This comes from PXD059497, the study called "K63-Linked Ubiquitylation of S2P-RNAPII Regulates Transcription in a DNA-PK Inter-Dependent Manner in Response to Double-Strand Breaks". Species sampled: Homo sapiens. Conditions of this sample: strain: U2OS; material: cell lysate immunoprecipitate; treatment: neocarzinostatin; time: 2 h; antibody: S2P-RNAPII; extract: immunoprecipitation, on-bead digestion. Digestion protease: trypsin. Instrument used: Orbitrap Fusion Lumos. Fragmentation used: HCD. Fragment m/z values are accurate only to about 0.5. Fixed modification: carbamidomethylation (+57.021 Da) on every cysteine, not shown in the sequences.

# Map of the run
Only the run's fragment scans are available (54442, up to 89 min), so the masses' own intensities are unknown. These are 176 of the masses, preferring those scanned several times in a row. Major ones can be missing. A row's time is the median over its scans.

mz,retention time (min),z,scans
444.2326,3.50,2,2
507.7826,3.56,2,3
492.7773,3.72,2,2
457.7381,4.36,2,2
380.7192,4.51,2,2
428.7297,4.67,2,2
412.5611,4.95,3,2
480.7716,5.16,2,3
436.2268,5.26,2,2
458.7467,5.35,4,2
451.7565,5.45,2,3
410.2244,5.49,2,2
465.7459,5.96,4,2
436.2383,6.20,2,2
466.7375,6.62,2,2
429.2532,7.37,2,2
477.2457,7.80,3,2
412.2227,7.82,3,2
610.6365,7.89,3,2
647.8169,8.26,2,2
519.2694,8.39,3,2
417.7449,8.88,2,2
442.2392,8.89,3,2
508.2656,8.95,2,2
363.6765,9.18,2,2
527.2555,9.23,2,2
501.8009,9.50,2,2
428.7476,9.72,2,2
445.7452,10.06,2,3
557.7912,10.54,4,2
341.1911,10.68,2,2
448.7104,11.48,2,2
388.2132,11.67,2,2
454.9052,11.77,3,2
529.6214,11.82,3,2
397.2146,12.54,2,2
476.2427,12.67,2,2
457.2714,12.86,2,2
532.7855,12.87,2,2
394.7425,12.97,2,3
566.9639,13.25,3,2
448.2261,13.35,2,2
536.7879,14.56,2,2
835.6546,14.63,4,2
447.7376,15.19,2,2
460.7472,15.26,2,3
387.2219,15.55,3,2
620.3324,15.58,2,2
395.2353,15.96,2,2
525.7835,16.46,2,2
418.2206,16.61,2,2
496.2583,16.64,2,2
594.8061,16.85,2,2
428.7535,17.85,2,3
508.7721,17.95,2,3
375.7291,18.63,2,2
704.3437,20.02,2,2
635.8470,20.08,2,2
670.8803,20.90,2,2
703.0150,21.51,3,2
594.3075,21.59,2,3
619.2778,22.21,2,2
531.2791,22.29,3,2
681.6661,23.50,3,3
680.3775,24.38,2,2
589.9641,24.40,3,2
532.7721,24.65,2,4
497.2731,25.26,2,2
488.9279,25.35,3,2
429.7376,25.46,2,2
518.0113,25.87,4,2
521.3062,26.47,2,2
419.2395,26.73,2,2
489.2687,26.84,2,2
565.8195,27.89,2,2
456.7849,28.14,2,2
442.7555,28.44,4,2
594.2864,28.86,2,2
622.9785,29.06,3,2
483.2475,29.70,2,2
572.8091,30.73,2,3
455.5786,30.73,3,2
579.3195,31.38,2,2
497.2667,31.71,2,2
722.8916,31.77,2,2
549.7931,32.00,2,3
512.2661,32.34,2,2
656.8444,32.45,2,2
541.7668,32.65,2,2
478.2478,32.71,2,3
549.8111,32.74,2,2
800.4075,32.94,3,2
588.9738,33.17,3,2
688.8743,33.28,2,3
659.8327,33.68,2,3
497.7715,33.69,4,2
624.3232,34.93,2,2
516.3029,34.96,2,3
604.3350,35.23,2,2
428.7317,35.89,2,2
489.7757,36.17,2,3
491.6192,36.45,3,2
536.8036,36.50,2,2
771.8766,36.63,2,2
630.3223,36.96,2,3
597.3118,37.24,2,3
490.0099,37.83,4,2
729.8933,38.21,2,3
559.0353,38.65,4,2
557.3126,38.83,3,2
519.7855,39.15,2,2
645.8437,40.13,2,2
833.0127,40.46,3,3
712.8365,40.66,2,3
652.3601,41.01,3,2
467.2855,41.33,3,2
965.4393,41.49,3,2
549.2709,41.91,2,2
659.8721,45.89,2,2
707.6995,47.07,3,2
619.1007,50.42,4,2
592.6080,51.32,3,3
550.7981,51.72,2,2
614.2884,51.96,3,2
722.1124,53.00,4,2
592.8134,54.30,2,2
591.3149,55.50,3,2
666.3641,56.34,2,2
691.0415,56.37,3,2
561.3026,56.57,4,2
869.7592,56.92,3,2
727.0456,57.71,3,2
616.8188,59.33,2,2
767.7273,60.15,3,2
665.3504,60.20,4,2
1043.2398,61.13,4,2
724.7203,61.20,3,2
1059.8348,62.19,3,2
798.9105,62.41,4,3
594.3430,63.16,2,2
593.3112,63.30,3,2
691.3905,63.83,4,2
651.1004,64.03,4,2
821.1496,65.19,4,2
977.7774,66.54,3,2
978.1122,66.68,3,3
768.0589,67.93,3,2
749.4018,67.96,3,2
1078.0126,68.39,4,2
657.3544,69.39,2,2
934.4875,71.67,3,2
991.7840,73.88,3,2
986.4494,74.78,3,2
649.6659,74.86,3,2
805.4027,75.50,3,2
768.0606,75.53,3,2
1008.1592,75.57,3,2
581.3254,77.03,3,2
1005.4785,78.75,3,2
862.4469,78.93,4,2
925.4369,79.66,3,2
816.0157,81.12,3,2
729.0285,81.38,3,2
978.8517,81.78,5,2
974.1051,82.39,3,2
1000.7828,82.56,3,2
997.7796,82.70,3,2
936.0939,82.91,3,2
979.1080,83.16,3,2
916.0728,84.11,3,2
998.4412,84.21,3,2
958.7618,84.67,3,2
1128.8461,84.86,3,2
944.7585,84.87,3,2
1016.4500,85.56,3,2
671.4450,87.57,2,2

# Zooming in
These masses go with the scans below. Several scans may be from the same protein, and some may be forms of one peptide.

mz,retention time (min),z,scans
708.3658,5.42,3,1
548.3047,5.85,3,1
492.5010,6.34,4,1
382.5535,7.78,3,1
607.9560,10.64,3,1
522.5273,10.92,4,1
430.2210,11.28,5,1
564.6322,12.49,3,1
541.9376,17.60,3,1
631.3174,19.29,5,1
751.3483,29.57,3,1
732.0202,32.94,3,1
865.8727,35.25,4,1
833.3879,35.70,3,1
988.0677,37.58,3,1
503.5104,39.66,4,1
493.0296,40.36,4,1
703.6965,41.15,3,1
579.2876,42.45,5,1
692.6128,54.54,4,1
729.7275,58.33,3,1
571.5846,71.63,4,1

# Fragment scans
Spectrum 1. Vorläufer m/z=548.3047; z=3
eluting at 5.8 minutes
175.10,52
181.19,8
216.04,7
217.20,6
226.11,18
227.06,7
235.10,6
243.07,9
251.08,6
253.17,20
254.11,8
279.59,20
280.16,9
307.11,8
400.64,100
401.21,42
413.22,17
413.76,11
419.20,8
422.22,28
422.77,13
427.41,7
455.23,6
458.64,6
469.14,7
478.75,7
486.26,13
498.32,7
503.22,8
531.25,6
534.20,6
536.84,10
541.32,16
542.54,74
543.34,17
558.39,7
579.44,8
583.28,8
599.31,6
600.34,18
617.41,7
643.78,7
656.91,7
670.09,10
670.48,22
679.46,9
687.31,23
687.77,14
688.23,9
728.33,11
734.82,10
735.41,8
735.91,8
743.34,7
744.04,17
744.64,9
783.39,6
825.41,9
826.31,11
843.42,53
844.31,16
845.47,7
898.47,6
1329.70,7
Peak identities: y1 +R = 175.10, y4 +NLR = 558.39, y4^2+ = 279.59, y6^2+ +IE = 401.21, y9^2+ +NKD = 579.44, y10^2+ +E = 643.78, y11^2+ +S = 687.77, b4 = 486.26, b6 +NK = 728.33, b7 +D = 843.42, b7^2+ = 422.22, b8^2+ +I = 478.75, b11^2+ +ENL = 656.91, b12^2+ +R = 734.82, y4-NH3 = 541.32, y6-NH3 = 783.39, y7-NH3 = 898.47, b2-NH3 = 253.17, b4-NH3 = 469.14, b5-NH3 = 583.28, b7-H2O = 825.41, b7-H2O^2+ = 413.22, b5 or b10^2+ = 600.34, precursor-H2O^3+ = 542.54, b7 13C = 844.31
Best match: LRSENKDIENLRR, secure
From: Kinectin (KTN1, Q86UP2)

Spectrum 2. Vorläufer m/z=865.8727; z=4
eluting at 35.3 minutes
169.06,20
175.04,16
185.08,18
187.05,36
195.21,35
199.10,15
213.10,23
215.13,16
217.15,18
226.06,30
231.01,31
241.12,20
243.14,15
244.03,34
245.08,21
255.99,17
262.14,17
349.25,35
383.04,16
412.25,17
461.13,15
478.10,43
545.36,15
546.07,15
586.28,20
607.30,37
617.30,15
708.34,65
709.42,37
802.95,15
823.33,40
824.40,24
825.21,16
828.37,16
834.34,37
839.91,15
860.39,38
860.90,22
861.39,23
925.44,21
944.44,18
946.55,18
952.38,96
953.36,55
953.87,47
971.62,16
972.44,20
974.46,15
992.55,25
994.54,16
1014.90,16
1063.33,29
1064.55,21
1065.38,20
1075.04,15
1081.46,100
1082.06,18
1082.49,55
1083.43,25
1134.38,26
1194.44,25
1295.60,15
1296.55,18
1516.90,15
Peak identities: y2 +SR = 262.14, y3 +S = 349.25, y4 +E = 478.10, y5 +E = 607.30, y6 +T = 708.34, y7 +D = 823.33, y7^2+ = 412.25, y8 +E = 952.38, y9 +E = 1081.46, y10 +L = 1194.44, y11 +T = 1295.60, b6 = 586.28, b9 +YDK = 992.55, b10^2+ +P = 545.36, b15^2+ = 802.95, b16^2+ +D = 860.39, b17^3+ +E = 617.30, b18^2+ +G = 953.87, b21^2+ +MET = 1134.38, y4-NH3 = 461.13, b9-H2O = 974.46, b18-H2O^2+ = 944.44, y1 or y3^2+ = 175.04, y6 13C = 709.42, y7 13C = 824.40, y8 13C = 953.36
Best match: AAIDKSYDKPAVDDDDEGMETLEEDTEESSR, secure
From: Partitioning defective 3 homolog (PARD3, Q8TEW0)

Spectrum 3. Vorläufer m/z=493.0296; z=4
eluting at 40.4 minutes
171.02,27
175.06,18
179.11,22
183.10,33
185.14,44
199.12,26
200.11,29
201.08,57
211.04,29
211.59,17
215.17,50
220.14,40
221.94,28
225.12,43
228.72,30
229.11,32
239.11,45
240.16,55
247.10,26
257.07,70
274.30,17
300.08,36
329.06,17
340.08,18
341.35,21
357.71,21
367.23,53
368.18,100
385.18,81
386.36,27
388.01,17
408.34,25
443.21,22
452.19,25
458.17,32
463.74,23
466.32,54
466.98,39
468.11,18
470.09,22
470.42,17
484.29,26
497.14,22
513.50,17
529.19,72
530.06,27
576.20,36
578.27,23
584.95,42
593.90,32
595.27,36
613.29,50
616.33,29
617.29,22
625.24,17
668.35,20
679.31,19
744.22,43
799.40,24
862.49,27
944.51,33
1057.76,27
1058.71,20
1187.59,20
Peak identities: y5 = 616.33, y7^2+ +AK = 408.34, y8 +E = 944.51, y9 +L = 1057.76, y10^2+ +E = 593.90, y12^2+ +AV = 679.31, b2 +QQ = 257.07, b3 +Q = 385.18, b4 +V = 484.29, b9^2+ = 513.50, b10^2+ +E = 578.27, y8-H2O^2+ = 463.74, b2-H2O = 239.11, b5-H2O = 595.27, b12-H2O^2+ = 668.35, a2 = 229.11, y9^2+ or y14^3+ = 529.19, b5 or b11^2+ = 613.29, b3 13C = 386.36, y9 13C = 1058.71
Best match: QQQVEAVELEAKEVLKK, secure
From: Kinectin (KTN1, Q86UP2)

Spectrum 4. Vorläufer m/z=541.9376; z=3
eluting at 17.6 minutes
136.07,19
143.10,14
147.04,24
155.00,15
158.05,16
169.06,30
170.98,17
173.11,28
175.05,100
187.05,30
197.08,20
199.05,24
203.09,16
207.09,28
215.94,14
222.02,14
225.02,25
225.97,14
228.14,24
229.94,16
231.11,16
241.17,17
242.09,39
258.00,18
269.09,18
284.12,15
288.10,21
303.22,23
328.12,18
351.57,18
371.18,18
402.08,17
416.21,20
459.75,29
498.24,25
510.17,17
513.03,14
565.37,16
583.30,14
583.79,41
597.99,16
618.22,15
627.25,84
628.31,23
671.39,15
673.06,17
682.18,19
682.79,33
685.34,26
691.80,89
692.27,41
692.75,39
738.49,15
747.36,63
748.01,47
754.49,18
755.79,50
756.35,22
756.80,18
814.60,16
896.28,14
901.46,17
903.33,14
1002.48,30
Peak identities: y1 +R = 175.05, y2 +I = 288.10, y6^2+ = 416.21, y7^2+ +S = 459.75, y8^2+ +T = 510.17, y9^2+ +F = 583.79, y10^2+ +S = 627.25, y11^2+ +E = 691.80, y12^2+ +Q = 755.79, b2 +IQ = 242.09, b3 +E = 371.18, y1-NH3 = 158.05, y5-NH3 = 685.34
Best match: IQESFTSEEERIR, secure
From: Partitioning defective 3 homolog (PARD3, Q8TEW0)

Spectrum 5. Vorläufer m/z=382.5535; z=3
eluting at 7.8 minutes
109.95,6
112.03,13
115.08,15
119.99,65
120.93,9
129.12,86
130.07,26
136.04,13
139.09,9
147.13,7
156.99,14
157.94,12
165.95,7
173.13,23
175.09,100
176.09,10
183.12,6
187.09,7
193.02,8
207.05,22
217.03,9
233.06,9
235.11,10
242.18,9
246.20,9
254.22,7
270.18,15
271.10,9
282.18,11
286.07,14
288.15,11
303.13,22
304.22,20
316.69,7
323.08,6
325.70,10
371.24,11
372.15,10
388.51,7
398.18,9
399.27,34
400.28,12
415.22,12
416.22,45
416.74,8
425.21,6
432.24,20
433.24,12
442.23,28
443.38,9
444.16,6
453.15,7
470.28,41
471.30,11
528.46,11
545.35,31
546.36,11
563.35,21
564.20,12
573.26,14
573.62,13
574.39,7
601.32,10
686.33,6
Peak identities: y1 +R = 175.09, y3 +KE = 432.24, y4 +L = 545.35, b2 +RL = 270.18, b3 +E = 399.27, b4 +A = 470.28, b5 +M = 601.32, y3-NH3 = 415.22, a1 = 129.12, a2 = 242.18, a3 = 371.24, b3 13C = 400.28, b4 13C = 471.30, y4 13C = 546.36
Best match: RLEAMLKER, secure
From: Kinectin (KTN1, Q86UP2)

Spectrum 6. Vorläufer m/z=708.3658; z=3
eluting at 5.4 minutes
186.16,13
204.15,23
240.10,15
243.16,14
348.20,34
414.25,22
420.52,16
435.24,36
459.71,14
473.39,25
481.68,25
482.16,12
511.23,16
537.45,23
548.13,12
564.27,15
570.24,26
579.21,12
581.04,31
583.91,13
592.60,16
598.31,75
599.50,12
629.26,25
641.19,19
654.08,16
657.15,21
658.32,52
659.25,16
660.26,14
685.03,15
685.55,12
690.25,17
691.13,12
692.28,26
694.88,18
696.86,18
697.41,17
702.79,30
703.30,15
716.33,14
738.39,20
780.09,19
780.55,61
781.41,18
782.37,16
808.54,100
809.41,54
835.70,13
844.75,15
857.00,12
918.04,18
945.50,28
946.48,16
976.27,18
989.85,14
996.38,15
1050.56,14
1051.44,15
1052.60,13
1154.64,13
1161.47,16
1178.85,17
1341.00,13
Peak identities: y2 +GK = 204.15, y4 +GS = 348.20, y5 +S = 435.24, y6 +E = 564.27, y7 +Q = 692.28, y10 +ETK = 1050.56, y12^2+ +HQ = 658.32, b3 +RQE = 414.25, b4^2+ +A = 243.16, b5 +L = 598.31, b7 +PL = 808.54, b8 +H = 945.50, b8^2+ = 473.39, b9^2+ +Q = 537.45, b12^2+ +ETK = 716.33, b13^2+ +Q = 780.55, y2-H2O = 186.16, y11-H2O^2+ = 581.04, b5 13C = 599.50, b7 13C = 809.41, b8 13C = 946.48
Best match: RQEALPLHQETKQESGSGK, secure
From: Kinectin (KTN1, Q86UP2)

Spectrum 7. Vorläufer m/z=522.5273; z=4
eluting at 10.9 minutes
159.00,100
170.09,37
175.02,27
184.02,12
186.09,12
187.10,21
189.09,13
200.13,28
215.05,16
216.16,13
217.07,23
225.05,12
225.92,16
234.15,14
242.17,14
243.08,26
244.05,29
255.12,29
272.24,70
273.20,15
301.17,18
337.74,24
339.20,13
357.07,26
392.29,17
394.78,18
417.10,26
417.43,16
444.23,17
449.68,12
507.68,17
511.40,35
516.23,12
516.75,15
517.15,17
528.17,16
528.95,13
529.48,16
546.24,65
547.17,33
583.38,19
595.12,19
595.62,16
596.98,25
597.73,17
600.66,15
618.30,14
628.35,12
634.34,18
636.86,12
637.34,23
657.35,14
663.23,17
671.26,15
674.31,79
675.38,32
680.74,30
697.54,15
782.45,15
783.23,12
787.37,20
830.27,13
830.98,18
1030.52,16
Peak identities: y1 +R = 175.02, y3 +NQ = 417.10, y4 +E = 546.24, y5 +K = 674.31, y5^2+ = 337.74, y6 +I = 787.37, y8 +NE = 1030.52, y8^2+ = 516.23, y10^2+ +EL = 636.86, y11^2+ +S = 680.74, y14^2+ +GDK = 830.27, b4^2+ = 243.08, y4-H2O = 528.17, a2 = 272.24, immonium W = 159.00, y5 13C = 675.38
Best match: WIKGDKSELNEIKENQR, secure
From: Peptidyl-prolyl cis-trans isomerase G (PPIG, Q13427)

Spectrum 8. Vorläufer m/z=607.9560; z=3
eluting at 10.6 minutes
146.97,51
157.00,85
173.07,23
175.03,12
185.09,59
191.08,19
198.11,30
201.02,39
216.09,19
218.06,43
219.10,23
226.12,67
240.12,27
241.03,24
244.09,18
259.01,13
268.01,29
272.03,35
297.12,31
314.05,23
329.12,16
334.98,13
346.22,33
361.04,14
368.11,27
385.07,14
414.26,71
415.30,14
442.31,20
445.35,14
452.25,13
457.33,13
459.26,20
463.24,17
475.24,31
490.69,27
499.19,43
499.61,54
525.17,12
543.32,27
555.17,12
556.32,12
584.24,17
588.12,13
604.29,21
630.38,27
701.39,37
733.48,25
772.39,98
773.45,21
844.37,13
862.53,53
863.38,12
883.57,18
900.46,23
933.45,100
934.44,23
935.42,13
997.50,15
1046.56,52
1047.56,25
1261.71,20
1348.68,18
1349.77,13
Peak identities: y1 +K = 146.97, y2 +A = 218.06, y3 +K = 346.22, y4 +E = 475.24, y5 +E = 604.29, y6 +E = 733.48, y7 +E = 862.53, y8 +A = 933.45, y9 +L = 1046.56, y10^2+ +Q = 588.12, y11 +S = 1261.71, y12 +S = 1348.68, b2 +IA = 185.09, b3 +E = 314.05, b8^2+ = 445.35, y4-H2O = 457.33, y7-H2O = 844.37, a2 = 157.00, y7 13C = 863.38, y8 13C = 934.44, y9 13C = 1047.56, y12 13C = 1349.77
Best match: IAECSSQLAEEEEKAK, secure
From: Myosin-10 (MYH10, P35580)

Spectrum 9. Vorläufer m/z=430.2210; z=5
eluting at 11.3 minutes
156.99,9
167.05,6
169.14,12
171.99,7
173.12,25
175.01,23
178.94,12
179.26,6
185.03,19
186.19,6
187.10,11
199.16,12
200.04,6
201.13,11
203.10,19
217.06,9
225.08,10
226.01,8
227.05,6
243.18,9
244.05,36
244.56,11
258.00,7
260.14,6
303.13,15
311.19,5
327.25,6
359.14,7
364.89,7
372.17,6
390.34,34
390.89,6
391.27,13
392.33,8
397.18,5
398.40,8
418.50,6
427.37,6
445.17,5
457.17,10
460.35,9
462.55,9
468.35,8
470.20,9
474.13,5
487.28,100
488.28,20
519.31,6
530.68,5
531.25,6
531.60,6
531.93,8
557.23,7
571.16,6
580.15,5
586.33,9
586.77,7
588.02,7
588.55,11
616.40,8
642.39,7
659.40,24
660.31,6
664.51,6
Peak identities: y1 +R = 175.01, y2 +K = 303.13, y3 +S = 390.34, y4 +P = 487.28, y4^2+ = 244.05, y5 +V = 586.33, b2 +NG = 171.99, y3-H2O = 372.17, y4-NH3 = 470.20, b12^2+ or y17^3+ = 659.40, y4 13C = 488.28
Best match: NGSDDQDKKVETLMVPSKR, secure
From: Kinectin (KTN1, Q86UP2)

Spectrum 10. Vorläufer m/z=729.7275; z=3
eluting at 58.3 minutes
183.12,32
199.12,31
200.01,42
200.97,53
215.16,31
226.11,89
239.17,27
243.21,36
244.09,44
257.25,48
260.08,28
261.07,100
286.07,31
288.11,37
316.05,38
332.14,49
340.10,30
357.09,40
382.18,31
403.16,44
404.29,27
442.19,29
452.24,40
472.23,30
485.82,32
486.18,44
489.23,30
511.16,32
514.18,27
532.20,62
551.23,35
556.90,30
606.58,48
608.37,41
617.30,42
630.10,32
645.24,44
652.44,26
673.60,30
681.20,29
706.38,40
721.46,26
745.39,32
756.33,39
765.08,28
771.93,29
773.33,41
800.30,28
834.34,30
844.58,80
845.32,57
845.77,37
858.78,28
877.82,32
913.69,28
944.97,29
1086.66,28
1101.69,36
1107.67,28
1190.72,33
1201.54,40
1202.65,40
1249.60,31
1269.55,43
Peak identities: y2 +NK = 261.07, y3 +A = 332.14, y4 +A = 403.16, y5 +E = 532.20, y6 +I = 645.24, y7 +Q = 773.33, y10 +LEA = 1086.66, y11 +D = 1201.54, b2 +KK = 257.25, b6 = 745.39, b9^2+ +LKD = 551.23, b12^3+ +LEA = 472.23, b13^2+ +Q = 771.93, b2-H2O = 239.17, b18^3+ or y18-H2O^3+ = 681.20
Best match: KKMEIDLKDLEAQIEAANK, secure
From: Myosin-10 (MYH10, P35580)

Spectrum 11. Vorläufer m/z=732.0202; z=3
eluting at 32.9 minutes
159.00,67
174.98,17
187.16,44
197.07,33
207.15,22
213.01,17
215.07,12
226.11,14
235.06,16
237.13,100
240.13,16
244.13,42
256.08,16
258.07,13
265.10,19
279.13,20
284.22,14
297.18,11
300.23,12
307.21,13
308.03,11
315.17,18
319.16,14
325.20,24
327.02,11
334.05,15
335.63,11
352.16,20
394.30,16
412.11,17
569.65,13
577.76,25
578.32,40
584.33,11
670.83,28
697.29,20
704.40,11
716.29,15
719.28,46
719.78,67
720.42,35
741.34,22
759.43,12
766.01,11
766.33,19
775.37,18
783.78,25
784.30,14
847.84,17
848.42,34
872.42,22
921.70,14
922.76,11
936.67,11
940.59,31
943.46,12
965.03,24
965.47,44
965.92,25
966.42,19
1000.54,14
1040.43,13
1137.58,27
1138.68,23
Peak identities: y1 +R = 174.98, y3 +SG = 319.16, y7 = 716.29, y8 +R = 872.42, y9 +A = 943.46, y11^2+ +PN = 577.76, y12^2+ +W = 670.83, y13^2+ +P = 719.78, y14^2+ +Q = 783.78, y15^2+ +E = 848.42, y16^2+ +F = 921.70, y17^2+ +S = 965.47, b2 +TY = 265.10, b3 +S = 352.16, b3-H2O = 334.05, a2 = 237.13, immonium W = 159.00
Best match: TYSFEQPWPNARPATQSGR isolated at M+1, secure
From: Partitioning defective 3 homolog (PARD3, Q8TEW0)

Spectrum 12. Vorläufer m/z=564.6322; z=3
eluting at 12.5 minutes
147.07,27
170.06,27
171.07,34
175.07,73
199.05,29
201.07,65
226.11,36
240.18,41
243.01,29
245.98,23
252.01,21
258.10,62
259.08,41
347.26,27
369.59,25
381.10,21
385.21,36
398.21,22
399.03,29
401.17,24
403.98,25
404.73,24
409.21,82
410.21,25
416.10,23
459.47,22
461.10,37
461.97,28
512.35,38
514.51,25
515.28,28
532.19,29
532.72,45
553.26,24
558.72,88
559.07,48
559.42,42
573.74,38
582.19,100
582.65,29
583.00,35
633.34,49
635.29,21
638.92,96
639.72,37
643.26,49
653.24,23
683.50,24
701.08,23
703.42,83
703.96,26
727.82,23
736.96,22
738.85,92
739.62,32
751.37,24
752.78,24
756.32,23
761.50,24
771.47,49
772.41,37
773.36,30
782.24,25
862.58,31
Peak identities: y1 +R = 175.07, y2 +A = 245.98, y3 +Y = 409.21, y6^2+ +RQD = 404.73, y7^2+ +L = 461.10, y9^2+ +NK = 582.19, y10^2+ +L = 638.92, y11^2+ +E = 703.42, y12^2+ +A = 738.85, b4 = 416.10, b6 +LN = 643.26, b7 +K = 771.47, y5-NH3 = 635.29, b2-NH3 = 199.05, b4-H2O = 398.21, precursor-H2O^3+ = 558.72, y3 13C = 410.21
Best match: QSAELNKLRQDYAR, secure
From: Kinectin (KTN1, Q86UP2)

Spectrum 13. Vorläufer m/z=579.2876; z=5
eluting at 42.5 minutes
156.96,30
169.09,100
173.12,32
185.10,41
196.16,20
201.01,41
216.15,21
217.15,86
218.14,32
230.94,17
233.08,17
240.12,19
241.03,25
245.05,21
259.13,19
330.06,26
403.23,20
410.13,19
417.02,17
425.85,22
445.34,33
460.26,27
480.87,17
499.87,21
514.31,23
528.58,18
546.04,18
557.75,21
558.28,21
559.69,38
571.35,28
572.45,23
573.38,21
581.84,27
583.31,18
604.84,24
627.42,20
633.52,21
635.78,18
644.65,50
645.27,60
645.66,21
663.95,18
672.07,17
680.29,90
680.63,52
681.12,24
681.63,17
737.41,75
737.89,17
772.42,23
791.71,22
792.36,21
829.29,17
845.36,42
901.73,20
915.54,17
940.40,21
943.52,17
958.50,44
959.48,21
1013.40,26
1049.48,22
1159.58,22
Peak identities: y2 +AK = 218.14, y4 +NL = 445.34, y5 +K = 573.38, y7 +KA = 772.42, y10 +EEE = 1159.58, y12^2+ +AE = 680.29, b5 = 645.27, b8 +IAE = 958.50, b9^2+ +C = 559.69, b8-H2O = 940.40, a2 = 217.15, b2 or b4^2+ = 245.05, y6-NH3 or b5-H2O = 627.42, b8 13C = 959.48
Best match: LMEDRIAECSSQLAEEEEKAKNLAK, secure
From: Myosin-10 (MYH10, P35580)

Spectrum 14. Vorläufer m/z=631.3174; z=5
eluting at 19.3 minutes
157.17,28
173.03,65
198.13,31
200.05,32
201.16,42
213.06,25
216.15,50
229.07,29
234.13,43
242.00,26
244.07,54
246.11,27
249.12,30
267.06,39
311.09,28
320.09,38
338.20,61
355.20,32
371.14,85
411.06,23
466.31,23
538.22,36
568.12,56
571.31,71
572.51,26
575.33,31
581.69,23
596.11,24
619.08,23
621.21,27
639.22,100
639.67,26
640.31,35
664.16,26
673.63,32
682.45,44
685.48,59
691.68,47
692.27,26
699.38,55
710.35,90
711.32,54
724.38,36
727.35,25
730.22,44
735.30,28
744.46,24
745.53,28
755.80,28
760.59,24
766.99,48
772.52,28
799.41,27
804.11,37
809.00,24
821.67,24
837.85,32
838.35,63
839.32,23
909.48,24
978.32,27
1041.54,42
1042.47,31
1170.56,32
Peak identities: y2 +SK = 234.13, y3 +H = 371.14, y5 +SL = 571.31, y6 +Q = 699.38, y9 +NEV = 1041.54, y10 +E = 1170.56, y18^3+ = 691.68, y20^3+ +QD = 772.52, b2 +TA = 173.03, b5 +EHE = 568.12, b6 +A = 639.22, b6^2+ = 320.09, b7 +A = 710.35, b8 +Q = 838.35, b17^3+ = 619.08, y4-H2O = 466.31, y8-H2O = 909.48, y14-H2O^2+ = 799.41, b6-H2O = 621.21, b7-H2O = 692.27, b14-H2O^2+ = 760.59, b7 13C = 711.32, b8 13C = 839.32, y9 13C = 1042.47
Best match: TAEHEAAQQDLQSKFVAKENEVQSLHSK, secure
From: Kinectin (KTN1, Q86UP2)

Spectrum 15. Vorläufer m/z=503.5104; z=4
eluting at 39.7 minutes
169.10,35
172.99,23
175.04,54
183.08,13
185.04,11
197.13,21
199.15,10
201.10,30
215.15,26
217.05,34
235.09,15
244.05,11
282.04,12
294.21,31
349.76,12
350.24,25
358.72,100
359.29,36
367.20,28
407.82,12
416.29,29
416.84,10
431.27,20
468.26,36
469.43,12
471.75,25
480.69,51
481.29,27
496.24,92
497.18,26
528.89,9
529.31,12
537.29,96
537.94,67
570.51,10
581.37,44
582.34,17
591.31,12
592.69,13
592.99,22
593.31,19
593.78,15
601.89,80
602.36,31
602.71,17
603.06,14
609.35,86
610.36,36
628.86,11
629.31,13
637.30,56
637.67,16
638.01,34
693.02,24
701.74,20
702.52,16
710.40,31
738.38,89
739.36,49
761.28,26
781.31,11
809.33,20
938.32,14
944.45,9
Peak identities: y1 +R = 175.04, y3 +KQ = 431.27, y4^2+ +R = 294.21, y6^2+ +DE = 416.29, y8^2+ +LE = 537.29, y9^2+ +E = 601.89, y10^2+ +A = 637.30, y11^2+ +E = 701.74, b3 +(pyro)-QVR = 367.20, b4 +E = 496.24, b5 +L = 609.35, b6 +E = 738.38, b7 +A = 809.33, a2 = 183.08, y8^3+ or y5^2+ = 358.72, y11^3+ or a4 = 468.26, b4 13C = 497.18, b5 13C = 610.36, b6 13C = 739.36
Best match: (pyro)-QVRELEAELEDERKQR, secure
From: Myosin-10 (MYH10, P35580)

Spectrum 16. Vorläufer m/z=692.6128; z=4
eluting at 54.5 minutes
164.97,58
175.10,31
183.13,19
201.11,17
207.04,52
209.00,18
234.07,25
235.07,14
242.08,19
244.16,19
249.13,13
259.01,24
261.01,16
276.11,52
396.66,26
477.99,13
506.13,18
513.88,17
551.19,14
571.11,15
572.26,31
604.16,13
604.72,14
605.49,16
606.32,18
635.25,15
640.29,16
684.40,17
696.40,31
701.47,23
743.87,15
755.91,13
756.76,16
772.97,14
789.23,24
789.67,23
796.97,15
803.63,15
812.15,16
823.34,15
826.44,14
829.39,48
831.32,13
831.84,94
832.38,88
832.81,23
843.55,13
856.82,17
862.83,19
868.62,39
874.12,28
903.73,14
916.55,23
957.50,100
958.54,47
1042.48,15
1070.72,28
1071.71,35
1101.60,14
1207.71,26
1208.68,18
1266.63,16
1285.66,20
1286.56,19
Peak identities: y1 +R = 175.10, y3^2+ +IL = 201.11, y5 +NG = 572.26, y6 +E = 701.47, y7 +Q = 829.39, y8 +K = 957.50, y9 +L = 1070.72, y10 +H = 1207.71, y12^2+ +IA = 696.40, y19^3+ = 755.91, y21^3+ +QV = 831.84, y22^3+ +Q = 874.12, b2 +FQ = 276.11, b7 = 916.55, y8 13C = 958.54, y10 13C = 1208.68
Best match: FQQVREQMEAEIAHLKQENGILR, secure
From: Kinectin (KTN1, Q86UP2)

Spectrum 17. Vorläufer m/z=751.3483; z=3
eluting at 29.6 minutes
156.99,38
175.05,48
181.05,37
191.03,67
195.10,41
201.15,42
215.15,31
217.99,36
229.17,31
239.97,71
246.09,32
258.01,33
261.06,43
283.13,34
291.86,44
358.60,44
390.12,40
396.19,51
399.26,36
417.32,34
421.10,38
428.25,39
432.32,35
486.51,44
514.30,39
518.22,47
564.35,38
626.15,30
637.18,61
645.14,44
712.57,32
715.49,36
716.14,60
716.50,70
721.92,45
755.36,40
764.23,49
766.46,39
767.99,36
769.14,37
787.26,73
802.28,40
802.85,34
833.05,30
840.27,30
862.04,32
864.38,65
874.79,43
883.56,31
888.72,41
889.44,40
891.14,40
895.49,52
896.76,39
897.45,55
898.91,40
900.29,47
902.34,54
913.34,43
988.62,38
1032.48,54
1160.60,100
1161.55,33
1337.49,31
Peak identities: y1 +R = 175.05, y3 +LE = 417.32, y6 +PSD = 716.14, y7 +A = 787.26, y8 +I = 900.29, y10 +PY = 1160.60, y11^2+ +K = 645.14, y16^2+ = 888.72, b14^2+ = 769.14, y1-H2O = 156.99, a2 = 191.03, y10 13C = 1161.55
Best match: SMEQVCGGDKPYIAPSDLER, probable
From: Atlastin-2 (ATL2, Q8NHH9)

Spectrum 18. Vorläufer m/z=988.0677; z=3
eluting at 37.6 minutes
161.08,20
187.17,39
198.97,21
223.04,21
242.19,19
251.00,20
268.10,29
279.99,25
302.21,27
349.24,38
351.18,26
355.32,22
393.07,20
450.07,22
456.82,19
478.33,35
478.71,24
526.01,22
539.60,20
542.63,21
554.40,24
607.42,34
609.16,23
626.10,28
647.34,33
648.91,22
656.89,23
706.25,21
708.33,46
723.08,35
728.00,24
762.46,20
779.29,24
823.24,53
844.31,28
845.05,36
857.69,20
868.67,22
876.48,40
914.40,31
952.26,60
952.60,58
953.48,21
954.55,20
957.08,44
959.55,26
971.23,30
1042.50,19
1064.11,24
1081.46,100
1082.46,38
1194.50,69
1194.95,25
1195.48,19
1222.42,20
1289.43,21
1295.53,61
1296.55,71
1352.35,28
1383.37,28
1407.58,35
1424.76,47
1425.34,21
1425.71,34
Relative to scan 2, this peptide measures about 498.28 Da lighter. The peaks in common include that scan's y4, y5, y6, y7, y8, y9, y10 and y11.
Peak identities: y3 +SSR = 349.24, y4 +E = 478.33, y5 +E = 607.42, y6 +T = 708.33, y7 +D = 823.24, y8 +E = 952.26, y9 +E = 1081.46, y10 +L = 1194.50, y11 +T = 1295.53, y12 +E = 1424.76, b2 +SY = 251.00, b8 = 876.48, b13 = 1407.58, a2 = 223.04, y9 13C = 1082.46
Best match: SYDKPAVDDDDEGMETLEEDTEESSR, secure
From: Partitioning defective 3 homolog (PARD3, Q8TEW0)

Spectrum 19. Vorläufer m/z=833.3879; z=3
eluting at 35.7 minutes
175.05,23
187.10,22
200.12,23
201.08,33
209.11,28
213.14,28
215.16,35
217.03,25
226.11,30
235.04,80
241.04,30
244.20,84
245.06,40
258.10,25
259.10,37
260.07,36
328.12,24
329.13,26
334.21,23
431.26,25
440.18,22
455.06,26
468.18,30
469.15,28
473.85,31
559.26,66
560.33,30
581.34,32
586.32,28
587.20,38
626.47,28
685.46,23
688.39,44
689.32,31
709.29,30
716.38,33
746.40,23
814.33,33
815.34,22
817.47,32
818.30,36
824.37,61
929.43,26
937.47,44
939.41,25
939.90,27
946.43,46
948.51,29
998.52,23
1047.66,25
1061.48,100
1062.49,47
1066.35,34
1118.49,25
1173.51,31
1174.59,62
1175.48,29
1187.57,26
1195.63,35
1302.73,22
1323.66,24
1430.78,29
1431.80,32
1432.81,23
Peak identities: y3 +RQK = 431.26, y5 +GA = 559.26, y6 +E = 688.39, y7 +E = 817.47, y8 +E = 946.43, y8^2+ = 473.85, y9 +D = 1061.48, y10 +L = 1174.59, y11 +Q = 1302.73, y12 +E = 1431.80, y12^2+ = 716.38, b4 = 468.18, b5 +I = 581.34, b6 +Q = 709.29, b7 +D = 824.37, b8 +L = 937.47, b10 +EE = 1195.63, b11 +Q = 1323.66, b17^2+ = 998.52, y2-NH3 = 258.10, y8-NH3 = 929.43, a4 = 440.18, y5 13C = 560.33, y9 13C = 1062.49, y10 13C = 1175.48, y12 13C = 1432.81
Best match: MQAHIQDLEEQLDEEEGARQK isolated at M+1, favoured / MQAHIQDLEEQ(deam)LDEEEGARQK, outside chance
From: Myosin-10 (MYH10, P35580)

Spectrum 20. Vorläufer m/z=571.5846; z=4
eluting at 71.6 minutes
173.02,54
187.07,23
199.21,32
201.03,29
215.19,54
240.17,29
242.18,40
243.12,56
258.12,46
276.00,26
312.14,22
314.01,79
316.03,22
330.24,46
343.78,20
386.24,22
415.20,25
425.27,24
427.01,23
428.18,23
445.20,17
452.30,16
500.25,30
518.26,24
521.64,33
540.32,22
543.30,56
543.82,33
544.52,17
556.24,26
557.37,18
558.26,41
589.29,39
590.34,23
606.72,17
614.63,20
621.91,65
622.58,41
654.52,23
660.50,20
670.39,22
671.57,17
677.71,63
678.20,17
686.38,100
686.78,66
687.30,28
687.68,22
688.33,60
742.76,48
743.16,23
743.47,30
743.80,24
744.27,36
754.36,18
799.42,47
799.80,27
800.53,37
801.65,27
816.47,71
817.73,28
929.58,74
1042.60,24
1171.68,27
Peak identities: y2 +EK = 276.00, y4 +NK = 518.26, y5 +A = 589.29, y6 +V = 688.33, y7 +K = 816.47, y8 +L = 929.58, y9 +L = 1042.60, y10 +E = 1171.68, y11^2+ +A = 621.91, y11^3+ = 415.20, y12^2+ +E = 686.78, y13^2+ +L = 742.76, y14^2+ +L = 799.80, b2 +IK = 242.18, b4 +SV = 428.18, b6^2+ +EE = 343.78, y3-H2O = 386.24, y4-H2O = 500.25, b3-NH3 = 312.14, b5-NH3 = 540.32, y6-H2O or b18^3+ = 670.39
Best match: IKSVEELLEAELLKVANKEK, secure
From: Kinectin (KTN1, Q86UP2)

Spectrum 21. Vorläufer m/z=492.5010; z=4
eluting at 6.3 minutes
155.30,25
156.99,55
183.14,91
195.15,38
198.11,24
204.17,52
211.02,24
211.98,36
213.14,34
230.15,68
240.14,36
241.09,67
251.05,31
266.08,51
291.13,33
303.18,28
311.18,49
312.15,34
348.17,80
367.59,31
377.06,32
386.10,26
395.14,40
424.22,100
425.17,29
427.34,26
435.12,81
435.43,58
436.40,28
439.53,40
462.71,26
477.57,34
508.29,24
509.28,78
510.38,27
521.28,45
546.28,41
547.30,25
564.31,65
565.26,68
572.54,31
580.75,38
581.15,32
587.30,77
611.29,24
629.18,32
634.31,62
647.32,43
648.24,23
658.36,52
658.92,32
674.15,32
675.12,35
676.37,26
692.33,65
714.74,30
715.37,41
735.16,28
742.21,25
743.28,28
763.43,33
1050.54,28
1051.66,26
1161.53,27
Relative to scan 6, the neutral mass is about 156.10 Da lighter. The peaks in common include scan 6's y2, y4, y5, y6, y7, y10 and y12^2+.
Peak identities: y2 +GK = 204.17, y3 +S = 291.13, y4 +G = 348.17, y5 +S = 435.12, y6 +E = 564.31, y7 +Q = 692.33, y10 +ETK = 1050.54, y12^2+ +HQ = 658.36, y12^3+ = 439.53, y13^2+ +L = 714.74, y14^2+ +P = 763.43, y14^3+ = 509.28, y11-NH3 = 1161.53, b2-H2O = 240.14, b3-H2O = 311.18, b4-H2O = 424.22, b5-H2O = 521.28, a2 = 230.15, b4-H2O 13C = 425.17
Best match: QEALPLHQETKQESGSGK, secure
From: Kinectin (KTN1, Q86UP2)

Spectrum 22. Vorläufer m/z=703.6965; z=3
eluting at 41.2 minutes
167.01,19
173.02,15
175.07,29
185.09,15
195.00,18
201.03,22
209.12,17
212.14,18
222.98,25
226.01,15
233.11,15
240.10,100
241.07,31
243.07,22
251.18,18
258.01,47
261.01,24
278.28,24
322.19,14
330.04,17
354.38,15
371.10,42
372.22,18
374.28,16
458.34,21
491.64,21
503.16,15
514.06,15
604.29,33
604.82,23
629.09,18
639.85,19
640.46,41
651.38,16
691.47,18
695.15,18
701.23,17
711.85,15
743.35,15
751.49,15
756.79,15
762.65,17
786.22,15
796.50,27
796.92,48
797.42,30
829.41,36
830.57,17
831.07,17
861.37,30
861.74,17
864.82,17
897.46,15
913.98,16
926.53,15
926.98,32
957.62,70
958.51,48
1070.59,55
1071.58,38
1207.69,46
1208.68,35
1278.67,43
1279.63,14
Relative to scan 16, this peptide measures about 658.35 Da lighter. Recurring here: scan 16's y1, y7, y8, y9 and y10. Shifted by that mass: that scan's b7 to 258.01 (b2 here).
Peak identities: y1 +R = 175.07, y4 +GIL = 458.34, y7 +QEN = 829.41, y8 +K = 957.62, y9 +L = 1070.59, y10 +H = 1207.69, y10^2+ = 604.29, y11 +A = 1278.67, y11^2+ = 639.85, y14^2+ +AEI = 796.92, y15^2+ +E = 861.37, y16^2+ +M = 926.98, b2 +EQ = 258.01, b2-H2O = 240.10, b3-H2O = 371.10, b6-NH3 or y6 = 701.23, y7 13C = 830.57, y8 13C = 958.51, y9 13C = 1071.58, y10 13C = 1208.68, y11 13C = 1279.63
Best match: EQMEAEIAHLKQENGILR, secure
From: Kinectin (KTN1, Q86UP2)

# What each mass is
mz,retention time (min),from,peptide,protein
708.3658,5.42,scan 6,RQEALPLHQETKQESGSGK,KTN1
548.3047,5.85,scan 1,LRSENKDIENLRR,KTN1
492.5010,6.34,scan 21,QEALPLHQETKQESGSGK,KTN1
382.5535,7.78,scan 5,RLEAMLKER,KTN1
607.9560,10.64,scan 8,IAECSSQLAEEEEKAK,MYH10
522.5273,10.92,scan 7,WIKGDKSELNEIKENQR,PPIG
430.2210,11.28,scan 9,NGSDDQDKKVETLMVPSKR,KTN1
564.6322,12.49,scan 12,QSAELNKLRQDYAR,KTN1
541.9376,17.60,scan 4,IQESFTSEEERIR,PARD3
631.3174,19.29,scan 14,TAEHEAAQQDLQSKFVAKENEVQSLHSK,KTN1
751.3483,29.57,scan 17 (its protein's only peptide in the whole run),SMEQVCGGDKPYIAPSDLER,ATL2 (rests on one peptide)
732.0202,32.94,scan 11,TYSFEQPWPNARPATQSGR isolated at M+1,PARD3
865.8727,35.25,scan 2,AAIDKSYDKPAVDDDDEGMETLEEDTEESSR,PARD3
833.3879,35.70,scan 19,MQAHIQDLEEQLDEEEGARQK isolated at M+1 (modification uncertain),MYH10
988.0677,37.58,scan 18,SYDKPAVDDDDEGMETLEEDTEESSR,PARD3
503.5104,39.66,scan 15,(pyro)-QVRELEAELEDERKQR,MYH10
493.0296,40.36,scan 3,QQQVEAVELEAKEVLKK,KTN1
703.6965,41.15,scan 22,EQMEAEIAHLKQENGILR,KTN1
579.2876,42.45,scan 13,LMEDRIAECSSQLAEEEEKAKNLAK,MYH10
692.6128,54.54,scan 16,FQQVREQMEAEIAHLKQENGILR,KTN1
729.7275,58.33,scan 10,KKMEIDLKDLEAQIEAANK,MYH10
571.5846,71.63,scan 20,IKSVEELLEAELLKVANKEK,KTN1

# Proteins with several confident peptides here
- Scans 1, 3, 5, 6, 9, 12, 14, 16, 20, 21 and 22: 11 peptides of Kinectin (KTN1, Q86UP2). These scans cover residues 172-208, 408-430, 444-457, 508-535, 810-829, 944-952, 1062-1078 and 1192-1204 of its 1357 residues.
- Scans 2, 4, 11 and 18: 4 peptides of Partitioning defective 3 homolog (PARD3, Q8TEW0). These scans cover residues 927-957, 1043-1055 and 1176-1194 of its 1356 residues.
- Scans 8, 10, 13, 15 and 19: 5 peptides of Myosin-10 (MYH10, P35580). These scans cover residues 948-968, 1003-1027, 1597-1612 and 1620-1638 of its 1976 residues.